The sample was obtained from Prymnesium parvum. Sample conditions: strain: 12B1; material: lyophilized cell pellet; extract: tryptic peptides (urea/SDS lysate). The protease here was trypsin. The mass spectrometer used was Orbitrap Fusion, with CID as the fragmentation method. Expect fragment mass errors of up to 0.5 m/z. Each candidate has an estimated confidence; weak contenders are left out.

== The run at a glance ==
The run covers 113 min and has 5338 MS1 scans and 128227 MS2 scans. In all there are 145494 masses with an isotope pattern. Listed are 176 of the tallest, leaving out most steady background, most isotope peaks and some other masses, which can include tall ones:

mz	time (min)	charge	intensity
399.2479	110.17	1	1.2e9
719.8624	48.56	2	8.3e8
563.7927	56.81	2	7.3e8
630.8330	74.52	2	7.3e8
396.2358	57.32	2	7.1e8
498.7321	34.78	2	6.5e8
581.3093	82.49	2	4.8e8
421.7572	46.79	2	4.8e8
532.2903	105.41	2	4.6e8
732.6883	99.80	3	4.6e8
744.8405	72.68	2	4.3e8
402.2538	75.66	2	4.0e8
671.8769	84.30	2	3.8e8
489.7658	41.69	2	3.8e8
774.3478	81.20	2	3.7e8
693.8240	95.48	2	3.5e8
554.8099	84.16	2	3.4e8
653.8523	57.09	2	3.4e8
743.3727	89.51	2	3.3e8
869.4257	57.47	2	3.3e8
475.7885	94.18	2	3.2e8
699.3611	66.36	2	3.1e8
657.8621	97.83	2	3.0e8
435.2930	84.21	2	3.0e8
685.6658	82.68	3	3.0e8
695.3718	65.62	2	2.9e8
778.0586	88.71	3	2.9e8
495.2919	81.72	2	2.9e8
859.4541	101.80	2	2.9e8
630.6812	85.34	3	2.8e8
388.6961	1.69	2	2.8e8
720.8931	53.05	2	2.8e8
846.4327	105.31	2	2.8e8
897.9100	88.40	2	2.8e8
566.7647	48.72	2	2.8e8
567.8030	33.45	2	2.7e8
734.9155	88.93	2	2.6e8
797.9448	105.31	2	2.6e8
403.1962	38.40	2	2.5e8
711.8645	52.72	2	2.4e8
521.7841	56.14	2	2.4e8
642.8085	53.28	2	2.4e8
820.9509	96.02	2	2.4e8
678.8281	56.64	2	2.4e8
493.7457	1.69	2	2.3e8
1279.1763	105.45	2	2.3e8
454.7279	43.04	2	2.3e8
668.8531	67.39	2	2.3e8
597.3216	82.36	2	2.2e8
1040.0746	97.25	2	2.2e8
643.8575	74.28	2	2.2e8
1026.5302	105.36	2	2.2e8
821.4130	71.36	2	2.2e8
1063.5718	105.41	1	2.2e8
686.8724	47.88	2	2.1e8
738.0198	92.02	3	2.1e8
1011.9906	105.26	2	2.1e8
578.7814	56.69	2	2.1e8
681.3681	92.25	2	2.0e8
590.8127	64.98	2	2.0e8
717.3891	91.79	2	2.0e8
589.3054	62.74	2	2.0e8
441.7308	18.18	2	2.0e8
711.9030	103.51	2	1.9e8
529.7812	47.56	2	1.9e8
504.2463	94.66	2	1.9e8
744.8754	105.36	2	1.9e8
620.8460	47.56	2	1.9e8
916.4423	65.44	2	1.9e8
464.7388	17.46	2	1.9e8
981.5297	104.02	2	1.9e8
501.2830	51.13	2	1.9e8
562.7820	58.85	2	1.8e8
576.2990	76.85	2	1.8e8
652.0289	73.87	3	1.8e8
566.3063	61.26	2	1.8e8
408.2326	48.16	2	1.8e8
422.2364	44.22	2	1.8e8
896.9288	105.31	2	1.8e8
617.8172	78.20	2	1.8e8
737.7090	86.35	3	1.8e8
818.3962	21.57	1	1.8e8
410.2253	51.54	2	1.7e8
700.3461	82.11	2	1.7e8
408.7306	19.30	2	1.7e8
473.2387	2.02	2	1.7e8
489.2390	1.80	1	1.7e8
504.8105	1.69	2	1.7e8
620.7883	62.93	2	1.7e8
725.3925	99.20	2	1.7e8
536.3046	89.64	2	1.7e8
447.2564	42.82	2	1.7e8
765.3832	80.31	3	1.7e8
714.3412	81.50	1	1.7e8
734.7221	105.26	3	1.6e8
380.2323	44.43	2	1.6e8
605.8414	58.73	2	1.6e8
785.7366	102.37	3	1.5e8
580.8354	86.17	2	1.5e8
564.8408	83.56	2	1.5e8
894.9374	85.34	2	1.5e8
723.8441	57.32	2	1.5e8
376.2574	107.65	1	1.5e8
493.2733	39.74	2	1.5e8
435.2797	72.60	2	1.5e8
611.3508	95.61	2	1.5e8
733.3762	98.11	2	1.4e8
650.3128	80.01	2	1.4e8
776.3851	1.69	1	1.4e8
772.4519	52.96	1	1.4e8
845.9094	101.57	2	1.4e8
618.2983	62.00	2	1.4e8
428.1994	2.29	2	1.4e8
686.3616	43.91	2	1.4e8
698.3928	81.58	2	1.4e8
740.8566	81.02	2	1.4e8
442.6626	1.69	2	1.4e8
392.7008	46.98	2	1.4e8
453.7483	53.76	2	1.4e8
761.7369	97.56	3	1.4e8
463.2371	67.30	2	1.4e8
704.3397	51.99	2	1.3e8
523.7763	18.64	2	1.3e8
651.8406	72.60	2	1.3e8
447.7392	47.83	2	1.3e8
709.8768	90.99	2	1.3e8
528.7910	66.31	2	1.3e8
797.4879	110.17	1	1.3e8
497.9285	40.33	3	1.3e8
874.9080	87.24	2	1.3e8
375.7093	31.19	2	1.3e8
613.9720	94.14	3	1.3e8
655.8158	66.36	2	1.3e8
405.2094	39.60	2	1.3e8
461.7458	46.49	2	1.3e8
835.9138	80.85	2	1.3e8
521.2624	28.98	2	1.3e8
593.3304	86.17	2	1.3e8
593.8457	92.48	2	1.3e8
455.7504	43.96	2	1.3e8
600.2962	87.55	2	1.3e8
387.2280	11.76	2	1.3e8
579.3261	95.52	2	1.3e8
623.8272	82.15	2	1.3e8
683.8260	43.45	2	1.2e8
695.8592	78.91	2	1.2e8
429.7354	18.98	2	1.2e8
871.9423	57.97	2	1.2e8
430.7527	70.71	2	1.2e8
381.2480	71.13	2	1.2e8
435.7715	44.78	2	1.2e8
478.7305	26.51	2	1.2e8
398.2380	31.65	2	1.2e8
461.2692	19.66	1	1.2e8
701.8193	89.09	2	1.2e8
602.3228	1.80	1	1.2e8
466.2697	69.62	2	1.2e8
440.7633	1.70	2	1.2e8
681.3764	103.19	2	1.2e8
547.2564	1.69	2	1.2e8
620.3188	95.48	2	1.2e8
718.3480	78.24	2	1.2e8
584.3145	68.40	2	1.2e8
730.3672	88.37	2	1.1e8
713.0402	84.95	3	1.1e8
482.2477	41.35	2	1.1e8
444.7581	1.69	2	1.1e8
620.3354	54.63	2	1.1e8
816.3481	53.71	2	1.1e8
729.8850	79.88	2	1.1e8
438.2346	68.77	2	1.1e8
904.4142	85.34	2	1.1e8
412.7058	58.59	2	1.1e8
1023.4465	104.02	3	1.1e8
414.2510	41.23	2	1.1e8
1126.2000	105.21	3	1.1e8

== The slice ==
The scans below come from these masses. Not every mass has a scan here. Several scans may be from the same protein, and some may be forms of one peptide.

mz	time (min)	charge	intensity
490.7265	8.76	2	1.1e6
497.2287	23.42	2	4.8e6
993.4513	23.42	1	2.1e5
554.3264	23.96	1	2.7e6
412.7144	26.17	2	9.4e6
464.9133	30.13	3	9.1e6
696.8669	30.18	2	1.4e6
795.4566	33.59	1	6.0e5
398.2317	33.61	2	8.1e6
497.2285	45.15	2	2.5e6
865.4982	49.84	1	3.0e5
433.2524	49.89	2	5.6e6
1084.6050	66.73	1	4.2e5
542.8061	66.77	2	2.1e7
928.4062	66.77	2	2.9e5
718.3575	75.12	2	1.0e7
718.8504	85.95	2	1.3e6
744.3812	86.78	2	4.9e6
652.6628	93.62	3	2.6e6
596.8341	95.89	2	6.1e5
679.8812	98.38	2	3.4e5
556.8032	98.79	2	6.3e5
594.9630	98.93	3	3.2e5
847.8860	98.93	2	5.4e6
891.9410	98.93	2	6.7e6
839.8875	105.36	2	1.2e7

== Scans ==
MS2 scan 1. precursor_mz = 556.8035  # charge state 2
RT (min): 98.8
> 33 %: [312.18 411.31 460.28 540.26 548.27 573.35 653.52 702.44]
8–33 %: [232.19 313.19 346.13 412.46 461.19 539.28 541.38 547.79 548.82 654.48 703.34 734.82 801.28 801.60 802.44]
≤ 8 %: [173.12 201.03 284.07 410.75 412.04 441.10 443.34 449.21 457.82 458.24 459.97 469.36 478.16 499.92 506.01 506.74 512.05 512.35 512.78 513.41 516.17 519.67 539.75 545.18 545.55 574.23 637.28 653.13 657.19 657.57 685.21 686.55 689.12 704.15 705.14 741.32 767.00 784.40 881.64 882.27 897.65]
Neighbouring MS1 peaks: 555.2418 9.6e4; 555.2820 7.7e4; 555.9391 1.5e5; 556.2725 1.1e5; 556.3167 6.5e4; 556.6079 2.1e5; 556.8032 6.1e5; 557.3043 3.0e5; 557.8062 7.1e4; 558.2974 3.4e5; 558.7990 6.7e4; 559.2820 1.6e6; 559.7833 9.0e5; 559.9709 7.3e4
Ion assignments: 232.19 y2, 312.18 b3, 346.13 y3, 411.31 b4, 443.34 y4-NH3, 460.28 y4, 461.19 y4 13C, 540.26 b5, 541.38 b5 13C, 548.27 prec-H2O^2, 573.35 y5, 574.23 y5 13C, 653.52 b6, 654.48 b6 13C, 702.44 y6, 703.34 y6 13C, 784.40 y7-NH3, 801.60 y7, 881.64 b8
Possible sequences:
* [Formyl]-GLLVEINNGR (0.90)
From: Chlorophyll a-b binding protein, chloroplastic (AB1Y20_001867, A0AB34J772)

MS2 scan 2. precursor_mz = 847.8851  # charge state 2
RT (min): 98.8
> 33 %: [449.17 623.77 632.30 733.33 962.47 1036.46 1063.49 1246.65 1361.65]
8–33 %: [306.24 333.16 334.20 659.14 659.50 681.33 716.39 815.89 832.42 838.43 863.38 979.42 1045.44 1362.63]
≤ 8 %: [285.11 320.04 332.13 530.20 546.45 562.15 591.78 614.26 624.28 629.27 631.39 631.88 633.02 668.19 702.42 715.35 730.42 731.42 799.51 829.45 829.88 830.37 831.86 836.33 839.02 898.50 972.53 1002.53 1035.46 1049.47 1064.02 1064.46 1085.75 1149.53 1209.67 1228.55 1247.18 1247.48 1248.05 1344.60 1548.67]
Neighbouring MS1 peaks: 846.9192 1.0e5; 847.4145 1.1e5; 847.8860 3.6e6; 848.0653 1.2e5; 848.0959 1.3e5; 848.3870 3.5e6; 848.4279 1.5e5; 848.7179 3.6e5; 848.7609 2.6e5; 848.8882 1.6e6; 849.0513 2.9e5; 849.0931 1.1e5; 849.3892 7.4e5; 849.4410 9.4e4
Ion assignments: 306.24 a2, 333.16 y3, 334.20 b2, 449.17 b3, 614.26 y6-H2O, 623.77 y12^2, 631.39 a5, 632.30 y6, 659.50 b5, 681.33 y13^2, 715.35 y7-H2O, 716.39 b6, 733.33 y7, 832.42 y8, 839.02 prec-H2O^2, 863.38 b7, 962.47 b8, 979.42 y9, 1035.46 a9, 1036.46 y10, 1045.44 b9-H2O, 1063.49 b9, 1149.53 y11, 1228.55 y12-H2O, 1246.65 y12, 1361.65 y13, 1362.63 b12, 1548.67 b14
Possible sequences:
* FWDPLGM[Oxidation]VTPSDGEK (0.99)
From: Chlorophyll a-b binding protein, chloroplastic (AB1Y20_001867, A0AB34J772)

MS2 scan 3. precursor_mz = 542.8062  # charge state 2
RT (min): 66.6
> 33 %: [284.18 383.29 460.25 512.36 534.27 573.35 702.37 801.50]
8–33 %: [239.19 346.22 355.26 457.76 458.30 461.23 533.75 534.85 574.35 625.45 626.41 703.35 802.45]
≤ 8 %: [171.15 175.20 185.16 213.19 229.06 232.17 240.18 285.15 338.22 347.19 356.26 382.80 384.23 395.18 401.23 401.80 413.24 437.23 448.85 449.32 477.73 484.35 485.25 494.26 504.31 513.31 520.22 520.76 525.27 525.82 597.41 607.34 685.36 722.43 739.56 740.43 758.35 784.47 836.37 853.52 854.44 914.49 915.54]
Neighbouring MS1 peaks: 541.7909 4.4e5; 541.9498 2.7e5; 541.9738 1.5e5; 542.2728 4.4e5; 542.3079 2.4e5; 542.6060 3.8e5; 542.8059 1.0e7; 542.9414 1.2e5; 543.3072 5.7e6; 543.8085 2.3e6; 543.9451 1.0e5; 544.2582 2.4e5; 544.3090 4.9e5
Against scan 1, this peptide measures about 27.99 Da lighter. Shared peaks include that scan's y2, y3, y4, y5, y6 and y7. Shifted by that mass: scan 1's b3 to 284.18, b4 to 383.29, b5 to 512.36, b6 to 625.45, b8 to 853.52.
Ion assignments: 171.15 b2, 232.17 y2, 284.18 b3, 346.22 y3, 355.26 a4, 383.29 b4, 384.23 b4 13C, 401.23 y7^2, 457.76 y8^2, 460.25 y4, 461.23 y4 13C, 484.35 a5, 494.26 b5-H2O, 512.36 b5, 513.31 b5 13C, 534.27 prec-H2O^2, 573.35 y5, 574.35 y5 13C, 597.41 a6, 607.34 b6-H2O, 625.45 b6, 626.41 b6 13C, 685.36 y6-NH3, 702.37 y6, 703.35 y6 13C, 722.43 b7-NH3, 739.56 b7, 740.43 b7 13C, 801.50 y7, 802.45 y7 13C, 853.52 b8, 854.44 b8 13C, 914.49 y8, 915.54 y8 13C
Possible sequences:
* GLLVEINNGR (0.99)
From: Chlorophyll a-b binding protein, chloroplastic (AB1Y20_001867, A0AB34J772)

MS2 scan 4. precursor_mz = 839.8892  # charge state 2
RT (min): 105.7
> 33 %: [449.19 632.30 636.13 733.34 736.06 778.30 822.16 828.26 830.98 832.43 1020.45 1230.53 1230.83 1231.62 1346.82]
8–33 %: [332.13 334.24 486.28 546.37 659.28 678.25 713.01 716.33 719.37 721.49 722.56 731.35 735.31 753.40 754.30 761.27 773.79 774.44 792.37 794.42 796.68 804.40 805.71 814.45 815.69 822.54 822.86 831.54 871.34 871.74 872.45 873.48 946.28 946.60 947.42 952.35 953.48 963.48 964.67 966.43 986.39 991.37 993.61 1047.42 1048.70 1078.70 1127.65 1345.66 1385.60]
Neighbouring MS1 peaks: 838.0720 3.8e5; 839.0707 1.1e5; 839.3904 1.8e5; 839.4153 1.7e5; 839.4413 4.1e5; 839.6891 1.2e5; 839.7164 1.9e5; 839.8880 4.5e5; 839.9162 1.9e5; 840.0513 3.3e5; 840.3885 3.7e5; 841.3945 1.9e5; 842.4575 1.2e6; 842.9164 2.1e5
Compared with scan 2, the neutral mass is about 15.99 Da lighter. The peaks in common include scan 2's b2, b3, b5, b6, y6, y7 and y8. Moved by the same mass: that scan's b8 to 946.60, b9 to 1047.42, y9 to 963.48, y10 to 1020.45, y12 to 1230.53.
Ion assignments: 334.24 b2, 449.19 b3, 546.37 b4, 632.30 y6, 659.28 b5, 716.33 b6, 733.34 y7, 814.45 y8-H2O, 830.98 prec-H2O^2, 832.43 y8, 946.60 b8, 947.42 b8 13C, 963.48 y9, 964.67 y9 13C, 1020.45 y10, 1047.42 b9, 1230.53 y12, 1231.62 b11, 1345.66 y13, 1385.60 b13-H2O
Possible sequences:
* FWDPLGMVTPSDGEK (0.99)
From: Chlorophyll a-b binding protein, chloroplastic (AB1Y20_001867, A0AB34J772)

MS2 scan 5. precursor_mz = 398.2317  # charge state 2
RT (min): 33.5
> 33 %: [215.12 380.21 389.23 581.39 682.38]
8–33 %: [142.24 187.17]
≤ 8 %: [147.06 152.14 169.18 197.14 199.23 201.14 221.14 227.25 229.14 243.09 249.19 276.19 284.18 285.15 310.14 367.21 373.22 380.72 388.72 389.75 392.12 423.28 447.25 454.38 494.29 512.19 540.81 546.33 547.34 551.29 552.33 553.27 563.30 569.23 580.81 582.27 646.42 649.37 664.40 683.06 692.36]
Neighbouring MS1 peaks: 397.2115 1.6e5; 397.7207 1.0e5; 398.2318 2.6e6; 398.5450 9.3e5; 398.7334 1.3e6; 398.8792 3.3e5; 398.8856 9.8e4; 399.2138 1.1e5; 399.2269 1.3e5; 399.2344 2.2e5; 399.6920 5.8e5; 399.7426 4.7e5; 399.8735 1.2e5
Ion assignments: 187.17 a2, 197.14 b2-H2O, 215.12 b2, 310.14 y2, 389.23 prec-H2O^2, 423.28 y3, 494.29 y4, 563.30 y5-H2O, 581.39 y5, 582.27 y5 13C, 664.40 y6-H2O, 682.38 y6
Possible sequences:
* ITSALYK (0.99)
From: Protochlorophyllide reductase (AB1Y20_011385, A0AB34IQG2)

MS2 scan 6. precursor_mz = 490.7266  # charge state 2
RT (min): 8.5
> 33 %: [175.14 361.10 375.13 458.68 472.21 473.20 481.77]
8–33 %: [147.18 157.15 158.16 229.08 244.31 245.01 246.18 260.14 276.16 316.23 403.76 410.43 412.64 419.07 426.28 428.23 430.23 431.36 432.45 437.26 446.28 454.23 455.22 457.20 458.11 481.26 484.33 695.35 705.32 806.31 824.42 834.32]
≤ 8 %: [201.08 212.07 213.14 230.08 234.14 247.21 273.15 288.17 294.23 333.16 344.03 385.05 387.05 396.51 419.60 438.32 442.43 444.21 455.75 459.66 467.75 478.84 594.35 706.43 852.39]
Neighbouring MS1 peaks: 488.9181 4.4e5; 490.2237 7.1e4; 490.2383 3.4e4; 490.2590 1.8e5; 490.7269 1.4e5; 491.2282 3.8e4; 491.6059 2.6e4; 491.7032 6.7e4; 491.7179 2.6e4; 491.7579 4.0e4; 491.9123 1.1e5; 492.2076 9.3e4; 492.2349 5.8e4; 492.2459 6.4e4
Ion assignments: 147.18 y1, 157.15 b2, 276.16 y2-H2O, 294.23 y2, 412.64 y6^2, 457.20 y3, 481.77 prec-H2O^2, 594.35 y4, 695.35 y5, 824.42 y6, 834.32 b7
Possible sequences:
* GVETHYM[Oxidation]K (0.99)
From: Chlorophyll a-b binding protein, chloroplastic (AB1Y20_001867, A0AB34J772)

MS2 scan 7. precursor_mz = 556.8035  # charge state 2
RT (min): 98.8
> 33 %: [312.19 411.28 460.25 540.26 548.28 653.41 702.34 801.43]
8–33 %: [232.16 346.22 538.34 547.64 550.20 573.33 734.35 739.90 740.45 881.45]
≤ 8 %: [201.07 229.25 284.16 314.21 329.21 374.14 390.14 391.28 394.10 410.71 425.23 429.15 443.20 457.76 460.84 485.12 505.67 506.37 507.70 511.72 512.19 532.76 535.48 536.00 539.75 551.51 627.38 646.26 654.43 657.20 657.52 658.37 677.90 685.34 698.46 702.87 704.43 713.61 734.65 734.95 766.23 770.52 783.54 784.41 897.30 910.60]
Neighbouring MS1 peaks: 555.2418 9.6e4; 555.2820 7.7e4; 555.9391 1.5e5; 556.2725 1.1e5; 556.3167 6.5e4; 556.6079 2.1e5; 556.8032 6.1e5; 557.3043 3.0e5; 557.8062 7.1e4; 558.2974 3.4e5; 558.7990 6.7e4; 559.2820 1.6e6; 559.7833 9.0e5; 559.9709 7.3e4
Same precursor as scan 1 and at about the same time. The peaks in common include scan 1's b6, b8, y2, y3, y4, y5, y6 and y7.
Ion assignments: 232.16 y2, 284.16 a3, 312.19 b3, 329.21 y3-NH3, 346.22 y3, 411.28 b4, 443.20 y4-NH3, 460.25 y4, 540.26 b5, 548.28 prec-H2O^2, 573.33 y5, 653.41 b6, 654.43 b6 13C, 685.34 y6-NH3, 702.34 y6, 784.41 y7-NH3, 801.43 y7, 881.45 b8
Possible sequences:
* [Formyl]-GLLVEINNGR (0.90)
From: Chlorophyll a-b binding protein, chloroplastic (AB1Y20_001867, A0AB34J772)

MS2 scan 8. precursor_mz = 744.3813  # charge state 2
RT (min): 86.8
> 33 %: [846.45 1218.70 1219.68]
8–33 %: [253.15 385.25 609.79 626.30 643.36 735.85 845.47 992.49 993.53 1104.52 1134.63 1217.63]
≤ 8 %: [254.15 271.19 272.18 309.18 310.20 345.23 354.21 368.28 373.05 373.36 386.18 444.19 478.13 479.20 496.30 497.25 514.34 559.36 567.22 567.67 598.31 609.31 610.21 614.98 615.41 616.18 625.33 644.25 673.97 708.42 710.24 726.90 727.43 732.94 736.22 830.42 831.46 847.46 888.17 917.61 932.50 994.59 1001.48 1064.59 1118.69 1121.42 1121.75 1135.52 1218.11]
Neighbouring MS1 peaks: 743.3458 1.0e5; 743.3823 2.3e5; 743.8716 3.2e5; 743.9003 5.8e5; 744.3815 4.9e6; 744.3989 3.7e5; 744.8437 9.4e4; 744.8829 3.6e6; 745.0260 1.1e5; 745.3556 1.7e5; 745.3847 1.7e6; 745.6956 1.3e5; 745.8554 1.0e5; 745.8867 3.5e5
Ion assignments: 253.15 b3-H2O, 385.25 y3, 386.18 y3 13C, 514.34 y4, 609.79 y11^2, 625.33 b7-H2O, 626.30 b7-NH3, 643.36 b7, 644.25 b7 13C, 845.47 y7, 992.49 y8, 1217.63 y11
Possible sequences:
* [Formyl]-GGKPGAFPSFEPIR (0.30)
From: Chlorophyll a-b binding protein, chloroplastic (AB1Y20_001867, A0AB34J772), if the peptide is right

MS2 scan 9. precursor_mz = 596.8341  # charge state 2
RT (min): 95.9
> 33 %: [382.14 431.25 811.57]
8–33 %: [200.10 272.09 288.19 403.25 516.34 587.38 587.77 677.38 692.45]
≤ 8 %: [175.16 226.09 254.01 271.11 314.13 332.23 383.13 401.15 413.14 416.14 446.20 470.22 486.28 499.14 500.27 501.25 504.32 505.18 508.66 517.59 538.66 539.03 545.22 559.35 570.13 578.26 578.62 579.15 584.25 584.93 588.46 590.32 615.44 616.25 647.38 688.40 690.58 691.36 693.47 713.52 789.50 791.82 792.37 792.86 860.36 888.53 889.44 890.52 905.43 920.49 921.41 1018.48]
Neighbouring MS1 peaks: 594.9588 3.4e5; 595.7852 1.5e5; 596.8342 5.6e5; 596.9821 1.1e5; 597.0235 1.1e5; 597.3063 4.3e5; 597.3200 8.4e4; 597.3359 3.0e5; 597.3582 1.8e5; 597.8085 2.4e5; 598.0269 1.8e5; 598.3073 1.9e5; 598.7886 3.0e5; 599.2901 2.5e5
Ion assignments: 175.16 y1, 226.09 a3, 254.01 b3, 288.19 y2, 382.14 b4, 383.13 b4 13C, 470.22 y8^2, 516.34 y4, 578.26 b6, 587.77 prec-H2O^2, 615.44 y5, 616.25 y5 13C, 677.38 b7, 792.37 b8, 811.57 y7, 888.53 b9-NH3, 905.43 b9, 1018.48 b10
Possible sequences:
* [Gln->pyro-Glu]-QAAQPVVDLIR (0.99)
From: Uncharacterized protein (AB1Y20_012589, A0AB34IL46)

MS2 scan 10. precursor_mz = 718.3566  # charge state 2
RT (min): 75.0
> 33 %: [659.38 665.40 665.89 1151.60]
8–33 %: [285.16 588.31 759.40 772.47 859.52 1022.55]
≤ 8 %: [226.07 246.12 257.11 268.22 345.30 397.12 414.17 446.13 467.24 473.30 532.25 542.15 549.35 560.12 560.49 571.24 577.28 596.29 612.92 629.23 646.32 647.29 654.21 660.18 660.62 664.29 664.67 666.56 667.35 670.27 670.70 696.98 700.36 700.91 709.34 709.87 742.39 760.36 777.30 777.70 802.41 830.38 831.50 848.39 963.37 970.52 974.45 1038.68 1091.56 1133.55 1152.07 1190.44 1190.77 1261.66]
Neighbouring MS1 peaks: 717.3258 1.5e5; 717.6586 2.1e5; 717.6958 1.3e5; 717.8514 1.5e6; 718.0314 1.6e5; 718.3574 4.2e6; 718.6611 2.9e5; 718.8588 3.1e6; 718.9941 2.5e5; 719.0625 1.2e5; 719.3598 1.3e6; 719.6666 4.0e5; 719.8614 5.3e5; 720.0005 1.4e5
Ion assignments: 246.12 y2, 257.11 a3, 285.16 b3, 345.30 y3, 414.17 b4, 473.30 y4, 577.28 b5, 588.31 y5, 646.32 b6-H2O, 659.38 y6, 660.18 y6 13C, 664.29 b6, 709.34 prec-H2O^2, 759.40 b7-H2O, 772.47 y7, 777.30 b7, 830.38 b8-H2O, 831.50 b8-NH3, 848.39 b8, 859.52 y8, 963.37 b9, 1022.55 y9, 1091.56 b10, 1151.60 y10, 1190.44 b11, 1261.66 b12
Possible sequences:
* NGIEYSIADQVAR (0.99)
From: Protochlorophyllide reductase (AB1Y20_011385, A0AB34IQG2)

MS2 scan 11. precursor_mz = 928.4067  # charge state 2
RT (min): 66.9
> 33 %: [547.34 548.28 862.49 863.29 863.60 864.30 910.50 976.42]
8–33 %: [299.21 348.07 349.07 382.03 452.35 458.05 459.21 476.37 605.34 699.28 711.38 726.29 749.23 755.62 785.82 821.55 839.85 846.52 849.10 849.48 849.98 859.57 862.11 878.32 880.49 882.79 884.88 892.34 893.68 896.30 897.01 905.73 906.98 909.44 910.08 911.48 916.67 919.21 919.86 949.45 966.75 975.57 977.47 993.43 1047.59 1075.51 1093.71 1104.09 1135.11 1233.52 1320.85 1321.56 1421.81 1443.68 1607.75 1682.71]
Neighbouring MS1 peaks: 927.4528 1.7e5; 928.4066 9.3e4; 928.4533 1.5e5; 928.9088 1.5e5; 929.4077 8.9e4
Ion assignments: 605.34 b6-H2O, 711.38 y13^2, 749.23 y6, 849.48 y15^2, 862.49 b9-H2O, 863.60 y7, 880.49 b9, 919.21 prec-H2O^2, 975.57 b10-H2O, 976.42 y8, 977.47 y8 13C, 993.43 b10, 1075.51 y9, 1233.52 y11, 1320.85 y12, 1421.81 y13
Possible sequences:
* ASM[Oxidation]ETSGTVINC[Carbamidomethyl]EDGLR (0.99)
From: Protochlorophyllide reductase (AB1Y20_011385, A0AB34IQG2)

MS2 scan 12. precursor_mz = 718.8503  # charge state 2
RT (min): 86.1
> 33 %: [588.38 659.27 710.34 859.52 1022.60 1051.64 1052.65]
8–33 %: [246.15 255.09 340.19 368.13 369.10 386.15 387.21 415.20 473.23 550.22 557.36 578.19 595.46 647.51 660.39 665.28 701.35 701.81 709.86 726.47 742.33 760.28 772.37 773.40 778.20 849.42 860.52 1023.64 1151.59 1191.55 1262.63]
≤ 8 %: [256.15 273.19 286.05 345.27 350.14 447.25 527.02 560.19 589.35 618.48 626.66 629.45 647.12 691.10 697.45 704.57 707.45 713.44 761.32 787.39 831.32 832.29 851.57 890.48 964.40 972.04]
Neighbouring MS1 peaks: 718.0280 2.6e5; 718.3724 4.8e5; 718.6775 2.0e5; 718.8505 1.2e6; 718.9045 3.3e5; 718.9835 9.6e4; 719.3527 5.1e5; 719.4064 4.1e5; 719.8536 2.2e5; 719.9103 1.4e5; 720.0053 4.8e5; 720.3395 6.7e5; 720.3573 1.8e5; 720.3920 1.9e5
Compared with scan 10, this peptide measures about 0.99 Da heavier. Shared peaks include scan 10's y3, y4, y5, y6, y7, y8, y9 and y10.
Ion assignments: 246.15 y2, 286.05 b3, 345.27 y3, 415.20 b4, 473.23 y4, 550.22 a5, 560.19 b5-H2O, 578.19 b5, 588.38 y5, 589.35 y5 13C, 659.27 y6, 660.39 y6 13C, 665.28 b6, 710.34 prec-H2O^2, 760.28 b7-H2O, 772.37 y7, 773.40 y7 13C, 778.20 b7, 831.32 b8-H2O, 849.42 b8, 859.52 y8, 860.52 y8 13C, 964.40 b9, 1022.60 y9, 1023.64 y9 13C, 1151.59 y10, 1191.55 b11, 1262.63 b12
Possible sequences:
* N[Deamidated]GIEYSIADQVAR (0.98)
From: Protochlorophyllide reductase (AB1Y20_011385, A0AB34IQG2)

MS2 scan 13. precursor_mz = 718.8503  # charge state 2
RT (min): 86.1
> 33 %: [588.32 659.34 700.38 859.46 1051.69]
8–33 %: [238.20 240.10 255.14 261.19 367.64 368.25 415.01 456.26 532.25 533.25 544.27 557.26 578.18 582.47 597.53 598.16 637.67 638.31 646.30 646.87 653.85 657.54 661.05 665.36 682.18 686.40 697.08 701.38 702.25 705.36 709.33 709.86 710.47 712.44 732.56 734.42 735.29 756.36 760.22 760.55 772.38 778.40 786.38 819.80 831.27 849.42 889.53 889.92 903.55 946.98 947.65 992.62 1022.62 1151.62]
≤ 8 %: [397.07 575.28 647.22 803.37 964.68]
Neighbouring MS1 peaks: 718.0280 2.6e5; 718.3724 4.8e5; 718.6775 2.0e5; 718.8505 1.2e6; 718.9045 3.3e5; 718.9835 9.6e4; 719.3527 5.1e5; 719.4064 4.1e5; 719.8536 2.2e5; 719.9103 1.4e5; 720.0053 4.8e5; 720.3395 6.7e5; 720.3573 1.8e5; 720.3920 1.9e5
Same precursor as scan 12 and at about the same time. Recurring here: scan 12's b7, b8, y5, y6, y7, y8, y9 and y10.
Ion assignments: 397.07 b4-H2O, 456.26 y4-NH3, 578.18 b5, 588.32 y5, 659.34 y6, 665.36 b6, 709.86 prec-H2O^2, 772.38 y7, 778.40 b7, 849.42 b8, 859.46 y8, 1022.62 y9, 1151.62 y10
Possible sequences:
* N[Deamidated]GIEYSIADQVAR (0.98)
From: Protochlorophyllide reductase (AB1Y20_011385, A0AB34IQG2)

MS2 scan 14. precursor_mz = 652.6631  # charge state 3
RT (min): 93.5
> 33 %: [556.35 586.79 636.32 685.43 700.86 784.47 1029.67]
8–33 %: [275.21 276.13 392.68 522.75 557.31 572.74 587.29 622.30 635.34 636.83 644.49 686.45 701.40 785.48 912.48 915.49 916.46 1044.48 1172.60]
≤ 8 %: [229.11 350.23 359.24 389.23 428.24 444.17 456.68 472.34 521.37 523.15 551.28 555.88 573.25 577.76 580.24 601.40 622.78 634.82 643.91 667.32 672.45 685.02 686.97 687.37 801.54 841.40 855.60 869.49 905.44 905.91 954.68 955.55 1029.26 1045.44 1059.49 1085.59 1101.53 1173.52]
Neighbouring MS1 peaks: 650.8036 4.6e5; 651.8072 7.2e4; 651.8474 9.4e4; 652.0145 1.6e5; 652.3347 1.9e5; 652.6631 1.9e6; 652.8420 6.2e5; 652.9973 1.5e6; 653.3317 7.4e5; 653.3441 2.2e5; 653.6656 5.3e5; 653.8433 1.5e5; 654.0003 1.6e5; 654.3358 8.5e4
Ion assignments: 275.21 y3, 392.68 y8^2 or b6-H2O^2, 428.24 y9^2, 456.68 y10^2, 521.37 y11^2, 522.75 b8^2, 551.28 b9^2, 556.35 y6, 557.31 y6 13C, 586.79 b10^2, 635.34 y13^2, 636.32 b11^2, 667.32 y7-H2O, 685.43 y7, 686.45 y7 13C, 700.86 b12^2, 784.47 y8, 785.48 y8 13C, 841.40 b15^2, 855.60 y9, 905.44 b17^2, 912.48 y10, 915.49 b7, 1044.48 b8, 1045.44 b8 13C, 1101.53 b9, 1172.60 b10, 1173.52 b10 13C
Possible sequences:
* YSHIWDIEGAVEPAIGAK (0.99)
From: Protochlorophyllide reductase (AB1Y20_011385, A0AB34IQG2)

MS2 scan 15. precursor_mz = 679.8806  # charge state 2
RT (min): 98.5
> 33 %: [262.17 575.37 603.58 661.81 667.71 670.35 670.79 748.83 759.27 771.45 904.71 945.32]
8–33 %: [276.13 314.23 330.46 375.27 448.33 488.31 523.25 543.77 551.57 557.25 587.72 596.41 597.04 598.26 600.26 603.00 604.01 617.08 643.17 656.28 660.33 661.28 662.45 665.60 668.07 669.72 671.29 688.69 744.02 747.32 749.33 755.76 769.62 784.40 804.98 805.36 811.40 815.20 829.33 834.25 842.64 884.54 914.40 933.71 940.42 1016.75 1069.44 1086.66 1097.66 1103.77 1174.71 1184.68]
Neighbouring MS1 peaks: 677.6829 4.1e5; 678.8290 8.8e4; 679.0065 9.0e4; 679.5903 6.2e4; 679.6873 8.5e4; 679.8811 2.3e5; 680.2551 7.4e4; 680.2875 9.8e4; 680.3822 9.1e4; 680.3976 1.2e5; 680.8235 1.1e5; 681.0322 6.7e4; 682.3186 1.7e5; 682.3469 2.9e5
Ion assignments: 262.17 y2, 375.27 y3, 488.31 y4, 575.37 y5, 600.26 b7, 670.79 prec-H2O^2, 688.69 y6, 759.27 y7, 784.40 b9, 945.32 y9, 1016.75 y10, 1086.66 y11-NH3, 1097.66 b12, 1103.77 y11, 1174.71 y12, 1184.68 b13
Possible sequences:
* AIASADAALSLLSR (0.99)
From: NAD(+)--protein-arginine ADP-ribosyltransferase (AB1Y20_016582, A0AB34ICW6)

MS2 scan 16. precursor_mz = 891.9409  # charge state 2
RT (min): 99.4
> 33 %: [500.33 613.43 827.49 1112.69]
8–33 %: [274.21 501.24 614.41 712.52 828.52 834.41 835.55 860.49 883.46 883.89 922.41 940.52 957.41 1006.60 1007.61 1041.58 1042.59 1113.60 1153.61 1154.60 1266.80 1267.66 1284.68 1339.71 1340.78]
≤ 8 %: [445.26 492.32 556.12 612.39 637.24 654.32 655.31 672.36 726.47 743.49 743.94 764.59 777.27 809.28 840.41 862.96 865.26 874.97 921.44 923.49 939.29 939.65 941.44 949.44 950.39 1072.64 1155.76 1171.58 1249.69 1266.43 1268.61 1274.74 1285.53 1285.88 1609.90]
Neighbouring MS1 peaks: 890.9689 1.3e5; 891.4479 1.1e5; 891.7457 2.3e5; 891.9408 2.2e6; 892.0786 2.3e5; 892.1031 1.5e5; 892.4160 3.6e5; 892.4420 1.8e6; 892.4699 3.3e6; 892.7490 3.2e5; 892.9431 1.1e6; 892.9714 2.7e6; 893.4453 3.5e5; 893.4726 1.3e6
Ion assignments: 445.26 b4, 492.32 y4, 612.39 b6-H2O, 613.43 b6-NH3, 614.41 b6-NH3 13C, 743.49 y14^2, 777.27 b7, 834.41 b8 or y8, 883.89 prec-NH3^2, 921.44 a9, 1006.60 y10, 1153.61 y11, 1274.74 b13-NH3
Possible sequences:
* SPIM[Oxidation]GQFGDAGTIGFLR (0.90)
From: Chlorophyll a-b binding protein, chloroplastic (AB1Y20_001867, A0AB34J772)

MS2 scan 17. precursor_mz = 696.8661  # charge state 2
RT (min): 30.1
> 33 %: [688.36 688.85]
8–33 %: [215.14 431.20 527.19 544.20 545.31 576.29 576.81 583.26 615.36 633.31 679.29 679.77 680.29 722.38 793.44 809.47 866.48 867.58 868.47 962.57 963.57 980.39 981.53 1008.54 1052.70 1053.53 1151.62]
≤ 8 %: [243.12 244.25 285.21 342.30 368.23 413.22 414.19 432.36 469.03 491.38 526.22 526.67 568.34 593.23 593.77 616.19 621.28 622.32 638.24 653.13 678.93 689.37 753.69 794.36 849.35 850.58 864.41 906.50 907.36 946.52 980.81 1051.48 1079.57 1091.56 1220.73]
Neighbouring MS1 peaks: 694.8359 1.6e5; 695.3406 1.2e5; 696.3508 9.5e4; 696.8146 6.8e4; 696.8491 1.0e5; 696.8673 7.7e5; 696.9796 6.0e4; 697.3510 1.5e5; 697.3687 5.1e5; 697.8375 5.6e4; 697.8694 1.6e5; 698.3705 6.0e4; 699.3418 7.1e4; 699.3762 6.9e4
Ion assignments: 215.14 a2 or y2-NH3, 243.12 b2, 285.21 y3-H2O, 342.30 b3, 414.19 y4-NH3, 431.20 y4, 432.36 y4 13C, 527.19 b5, 544.20 y5, 576.29 y12^2, 615.36 y6, 688.85 prec-NH3^2, 809.47 y8, 866.48 y9, 962.57 b10, 980.39 y10, 1051.48 y11
Possible sequences:
* EIVANGGHAIQAGR (0.99)
From: Protochlorophyllide reductase (AB1Y20_011385, A0AB34IQG2)

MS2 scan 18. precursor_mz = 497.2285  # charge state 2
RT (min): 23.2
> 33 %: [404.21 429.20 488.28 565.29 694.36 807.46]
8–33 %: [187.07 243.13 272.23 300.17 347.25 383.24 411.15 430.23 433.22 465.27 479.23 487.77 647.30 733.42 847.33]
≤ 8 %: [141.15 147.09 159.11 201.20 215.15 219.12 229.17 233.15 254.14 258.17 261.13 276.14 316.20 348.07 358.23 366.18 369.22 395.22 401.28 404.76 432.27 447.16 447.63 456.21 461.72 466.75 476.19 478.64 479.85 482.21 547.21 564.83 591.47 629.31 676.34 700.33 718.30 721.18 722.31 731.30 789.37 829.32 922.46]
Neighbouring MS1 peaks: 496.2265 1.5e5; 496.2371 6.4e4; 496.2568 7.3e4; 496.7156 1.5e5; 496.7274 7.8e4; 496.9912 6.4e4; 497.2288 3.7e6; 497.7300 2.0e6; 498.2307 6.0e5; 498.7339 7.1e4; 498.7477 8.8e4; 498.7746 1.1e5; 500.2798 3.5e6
Ion assignments: 147.09 y1, 159.11 a2, 187.07 b2, 258.17 y2-H2O, 272.23 a3, 276.14 y2, 300.17 b3, 347.25 y3, 401.28 a4, 404.21 y7^2, 411.15 b4-H2O, 429.20 b4, 430.23 b4 13C, 461.72 y8^2, 476.19 y4-H2O, 482.21 b5-H2O, 488.28 prec-H2O^2, 547.21 y5-H2O, 565.29 y5, 629.31 b6-H2O, 647.30 b6, 676.34 y6-H2O, 694.36 y6, 700.33 b7-H2O, 718.30 b7, 789.37 y7-H2O, 807.46 y7, 829.32 b8-H2O, 847.33 b8, 922.46 y8
Possible sequences:
* ADLEAM[Oxidation]AEK (0.99)
From: Chlorophyll a-b binding protein, chloroplastic (AB1Y20_001867, A0AB34J772)

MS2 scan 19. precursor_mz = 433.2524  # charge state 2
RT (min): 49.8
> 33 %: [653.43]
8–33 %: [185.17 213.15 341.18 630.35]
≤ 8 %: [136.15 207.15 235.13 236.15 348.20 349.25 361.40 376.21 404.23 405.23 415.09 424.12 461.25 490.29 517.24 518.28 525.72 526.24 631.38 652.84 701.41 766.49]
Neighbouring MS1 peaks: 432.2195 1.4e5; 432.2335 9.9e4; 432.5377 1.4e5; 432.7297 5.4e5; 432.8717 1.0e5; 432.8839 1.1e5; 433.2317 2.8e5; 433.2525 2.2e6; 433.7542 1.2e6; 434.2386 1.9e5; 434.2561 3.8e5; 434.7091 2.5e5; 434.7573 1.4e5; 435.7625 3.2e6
Ion assignments: 136.15 immonium Y, 185.17 a2, 213.15 b2, 348.20 a3, 376.21 b3, 490.29 y4, 653.43 y5, 701.41 b6-H2O, 766.49 y6
Possible sequences:
* VLYETLK (0.99)
From: Protochlorophyllide reductase (AB1Y20_011385, A0AB34IQG2)

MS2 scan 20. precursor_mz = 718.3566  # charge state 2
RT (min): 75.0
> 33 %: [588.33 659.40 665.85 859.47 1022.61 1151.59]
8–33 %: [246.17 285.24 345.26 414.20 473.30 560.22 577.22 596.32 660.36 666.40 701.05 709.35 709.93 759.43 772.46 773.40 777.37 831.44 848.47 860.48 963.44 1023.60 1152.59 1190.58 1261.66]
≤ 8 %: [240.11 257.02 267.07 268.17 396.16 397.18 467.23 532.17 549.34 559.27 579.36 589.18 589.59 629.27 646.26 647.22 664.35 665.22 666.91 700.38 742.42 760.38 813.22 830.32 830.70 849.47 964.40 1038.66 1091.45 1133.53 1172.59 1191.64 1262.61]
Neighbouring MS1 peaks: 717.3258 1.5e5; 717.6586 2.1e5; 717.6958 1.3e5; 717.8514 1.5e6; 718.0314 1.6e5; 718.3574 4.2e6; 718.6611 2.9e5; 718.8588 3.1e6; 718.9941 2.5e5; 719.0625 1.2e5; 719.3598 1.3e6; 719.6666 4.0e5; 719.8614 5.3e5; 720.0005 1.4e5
The same precursor as scan 10 and at about the same time. The peaks in common include scan 10's y3, y4, y5, y6, y7, y8, y9 and y10.
Ion assignments: 246.17 y2, 267.07 b3-H2O, 268.17 b3-NH3, 285.24 b3, 345.26 y3, 396.16 b4-H2O, 397.18 b4-NH3, 414.20 b4, 473.30 y4, 549.34 a5, 559.27 b5-H2O, 560.22 b5-NH3, 577.22 b5, 588.33 y5, 589.18 y5 13C, 646.26 b6-H2O, 647.22 b6-NH3, 659.40 y6, 660.36 y6 13C, 664.35 b6, 709.35 prec-H2O^2, 759.43 b7-H2O, 772.46 y7, 773.40 y7 13C, 777.37 b7, 830.32 b8-H2O, 831.44 b8-NH3, 848.47 b8, 849.47 b8 13C, 859.47 y8, 860.48 y8 13C, 963.44 b9, 964.40 b9 13C, 1022.61 y9, 1023.60 y9 13C, 1091.45 b10, 1133.53 y10-H2O, 1151.59 y10, 1152.59 y10 13C, 1172.59 b11-H2O, 1190.58 b11, 1191.64 b11 13C, 1261.66 b12, 1262.61 b12 13C
Possible sequences:
* NGIEYSIADQVAR (0.99)
From: Protochlorophyllide reductase (AB1Y20_011385, A0AB34IQG2)

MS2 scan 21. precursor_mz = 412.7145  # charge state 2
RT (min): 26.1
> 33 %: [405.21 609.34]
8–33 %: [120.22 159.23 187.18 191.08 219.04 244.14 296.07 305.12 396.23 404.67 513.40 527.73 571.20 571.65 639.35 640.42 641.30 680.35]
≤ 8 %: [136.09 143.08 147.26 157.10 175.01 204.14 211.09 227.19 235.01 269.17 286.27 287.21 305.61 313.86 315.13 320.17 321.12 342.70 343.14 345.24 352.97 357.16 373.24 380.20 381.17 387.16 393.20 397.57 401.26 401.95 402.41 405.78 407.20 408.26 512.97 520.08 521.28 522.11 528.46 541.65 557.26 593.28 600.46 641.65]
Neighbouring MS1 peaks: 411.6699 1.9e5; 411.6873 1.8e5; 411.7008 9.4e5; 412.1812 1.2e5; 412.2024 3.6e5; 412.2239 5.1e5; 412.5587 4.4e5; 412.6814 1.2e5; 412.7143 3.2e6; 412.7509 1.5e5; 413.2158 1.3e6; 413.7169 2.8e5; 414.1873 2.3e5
Ion assignments: no ion series assigned
Possible sequences: no reliable match

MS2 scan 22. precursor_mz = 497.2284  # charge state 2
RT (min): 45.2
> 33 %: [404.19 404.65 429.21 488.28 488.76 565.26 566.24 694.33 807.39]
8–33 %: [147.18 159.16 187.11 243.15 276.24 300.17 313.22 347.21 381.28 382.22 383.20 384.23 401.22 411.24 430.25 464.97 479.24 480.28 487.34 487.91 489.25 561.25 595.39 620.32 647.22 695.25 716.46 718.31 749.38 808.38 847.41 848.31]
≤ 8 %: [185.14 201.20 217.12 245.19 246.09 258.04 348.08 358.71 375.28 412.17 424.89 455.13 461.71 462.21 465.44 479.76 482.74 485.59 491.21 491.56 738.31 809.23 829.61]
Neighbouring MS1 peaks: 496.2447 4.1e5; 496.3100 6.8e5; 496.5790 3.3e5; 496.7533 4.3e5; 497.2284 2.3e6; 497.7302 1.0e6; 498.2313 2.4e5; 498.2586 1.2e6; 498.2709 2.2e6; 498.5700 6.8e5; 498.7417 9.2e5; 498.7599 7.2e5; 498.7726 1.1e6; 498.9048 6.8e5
Same precursor as scan 18, but 22 min later. Recurring here: scan 18's y1, y2, y3, y5, y6, y7, y7^2 and y8^2.
Ion assignments: 147.18 y1, 159.16 a2, 187.11 b2, 276.24 y2, 300.17 b3, 347.21 y3, 401.22 a4, 404.19 y7^2, 411.24 b4-H2O, 412.17 b4-H2O 13C, 429.21 b4, 461.71 y8^2, 488.28 prec-H2O^2, 565.26 y5, 566.24 y5 13C, 647.22 b6, 694.33 y6, 695.25 y6 13C, 718.31 b7, 807.39 y7, 808.38 y7 13C, 847.41 b8, 848.31 b8 13C
Possible sequences:
* ADLEAM[Oxidation]AEK (0.99)
From: Chlorophyll a-b binding protein, chloroplastic (AB1Y20_001867, A0AB34J772)

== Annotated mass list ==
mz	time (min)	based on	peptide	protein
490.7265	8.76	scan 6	GVETHYM[Oxidation]K	Chlorophyll a-b binding protein, chloroplastic (A0AB34J772)
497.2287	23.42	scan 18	ADLEAM[Oxidation]AEK	Chlorophyll a-b binding protein, chloroplastic (A0AB34J772)
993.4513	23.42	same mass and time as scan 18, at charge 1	ADLEAM[Oxidation]AEK	Chlorophyll a-b binding protein, chloroplastic (A0AB34J772)
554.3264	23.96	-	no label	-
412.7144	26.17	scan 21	no label	-
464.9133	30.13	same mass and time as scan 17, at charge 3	EIVANGGHAIQAGR	Protochlorophyllide reductase (A0AB34IQG2)
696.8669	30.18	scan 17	EIVANGGHAIQAGR	Protochlorophyllide reductase (A0AB34IQG2)
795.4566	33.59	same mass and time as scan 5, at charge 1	ITSALYK	Protochlorophyllide reductase (A0AB34IQG2)
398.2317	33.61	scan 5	ITSALYK	Protochlorophyllide reductase (A0AB34IQG2)
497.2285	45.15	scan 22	ADLEAM[Oxidation]AEK	Chlorophyll a-b binding protein, chloroplastic (A0AB34J772)
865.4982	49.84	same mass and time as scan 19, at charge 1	VLYETLK	Protochlorophyllide reductase (A0AB34IQG2)
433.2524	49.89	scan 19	VLYETLK	Protochlorophyllide reductase (A0AB34IQG2)
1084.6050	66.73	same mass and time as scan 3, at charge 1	GLLVEINNGR	Chlorophyll a-b binding protein, chloroplastic (A0AB34J772)
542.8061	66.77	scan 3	GLLVEINNGR	Chlorophyll a-b binding protein, chloroplastic (A0AB34J772)
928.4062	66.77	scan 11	ASM[Oxidation]ETSGTVINC[Carbamidomethyl]EDGLR	Protochlorophyllide reductase (A0AB34IQG2)
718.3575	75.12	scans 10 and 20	NGIEYSIADQVAR	Protochlorophyllide reductase (A0AB34IQG2)
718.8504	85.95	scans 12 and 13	N[Deamidated]GIEYSIADQVAR	Protochlorophyllide reductase (A0AB34IQG2)
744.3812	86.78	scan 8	[Formyl]-GGKPGAFPSFEPIR (only a guess)	Chlorophyll a-b binding protein, chloroplastic (A0AB34J772), if the peptide is right
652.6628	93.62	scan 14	YSHIWDIEGAVEPAIGAK	Protochlorophyllide reductase (A0AB34IQG2)
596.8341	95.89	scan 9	[Gln->pyro-Glu]-QAAQPVVDLIR	Uncharacterized protein (A0AB34IL46)
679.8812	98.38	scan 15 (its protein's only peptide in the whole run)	AIASADAALSLLSR	NAD(+)--protein-arginine ADP-ribosyltransferase (A0AB34ICW6) (rests on one peptide)
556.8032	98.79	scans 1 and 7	[Formyl]-GLLVEINNGR	Chlorophyll a-b binding protein, chloroplastic (A0AB34J772)
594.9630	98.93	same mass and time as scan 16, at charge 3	SPIM[Oxidation]GQFGDAGTIGFLR	Chlorophyll a-b binding protein, chloroplastic (A0AB34J772)
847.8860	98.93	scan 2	FWDPLGM[Oxidation]VTPSDGEK	Chlorophyll a-b binding protein, chloroplastic (A0AB34J772)
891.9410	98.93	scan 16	SPIM[Oxidation]GQFGDAGTIGFLR	Chlorophyll a-b binding protein, chloroplastic (A0AB34J772)
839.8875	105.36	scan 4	FWDPLGMVTPSDGEK	Chlorophyll a-b binding protein, chloroplastic (A0AB34J772)

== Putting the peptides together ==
- Scans 1, 2, 3, 4, 6, 7, 16, 18 and 22: 5 peptides of Chlorophyll a-b binding protein, chloroplastic (AB1Y20_001867, A0AB34J772). These scans cover residues 30-38, 45-76, 154-161 and 203-212 of its 279 residues. Scan 8 may belong here too.
- Scans 5, 10, 11, 12, 13, 14, 17, 19 and 20: 6 peptides of Protochlorophyllide reductase (AB1Y20_011385, A0AB34IQG2). These scans cover residues 8-20, 65-78, 164-170, 256-273 and 275-298 of its 301 residues.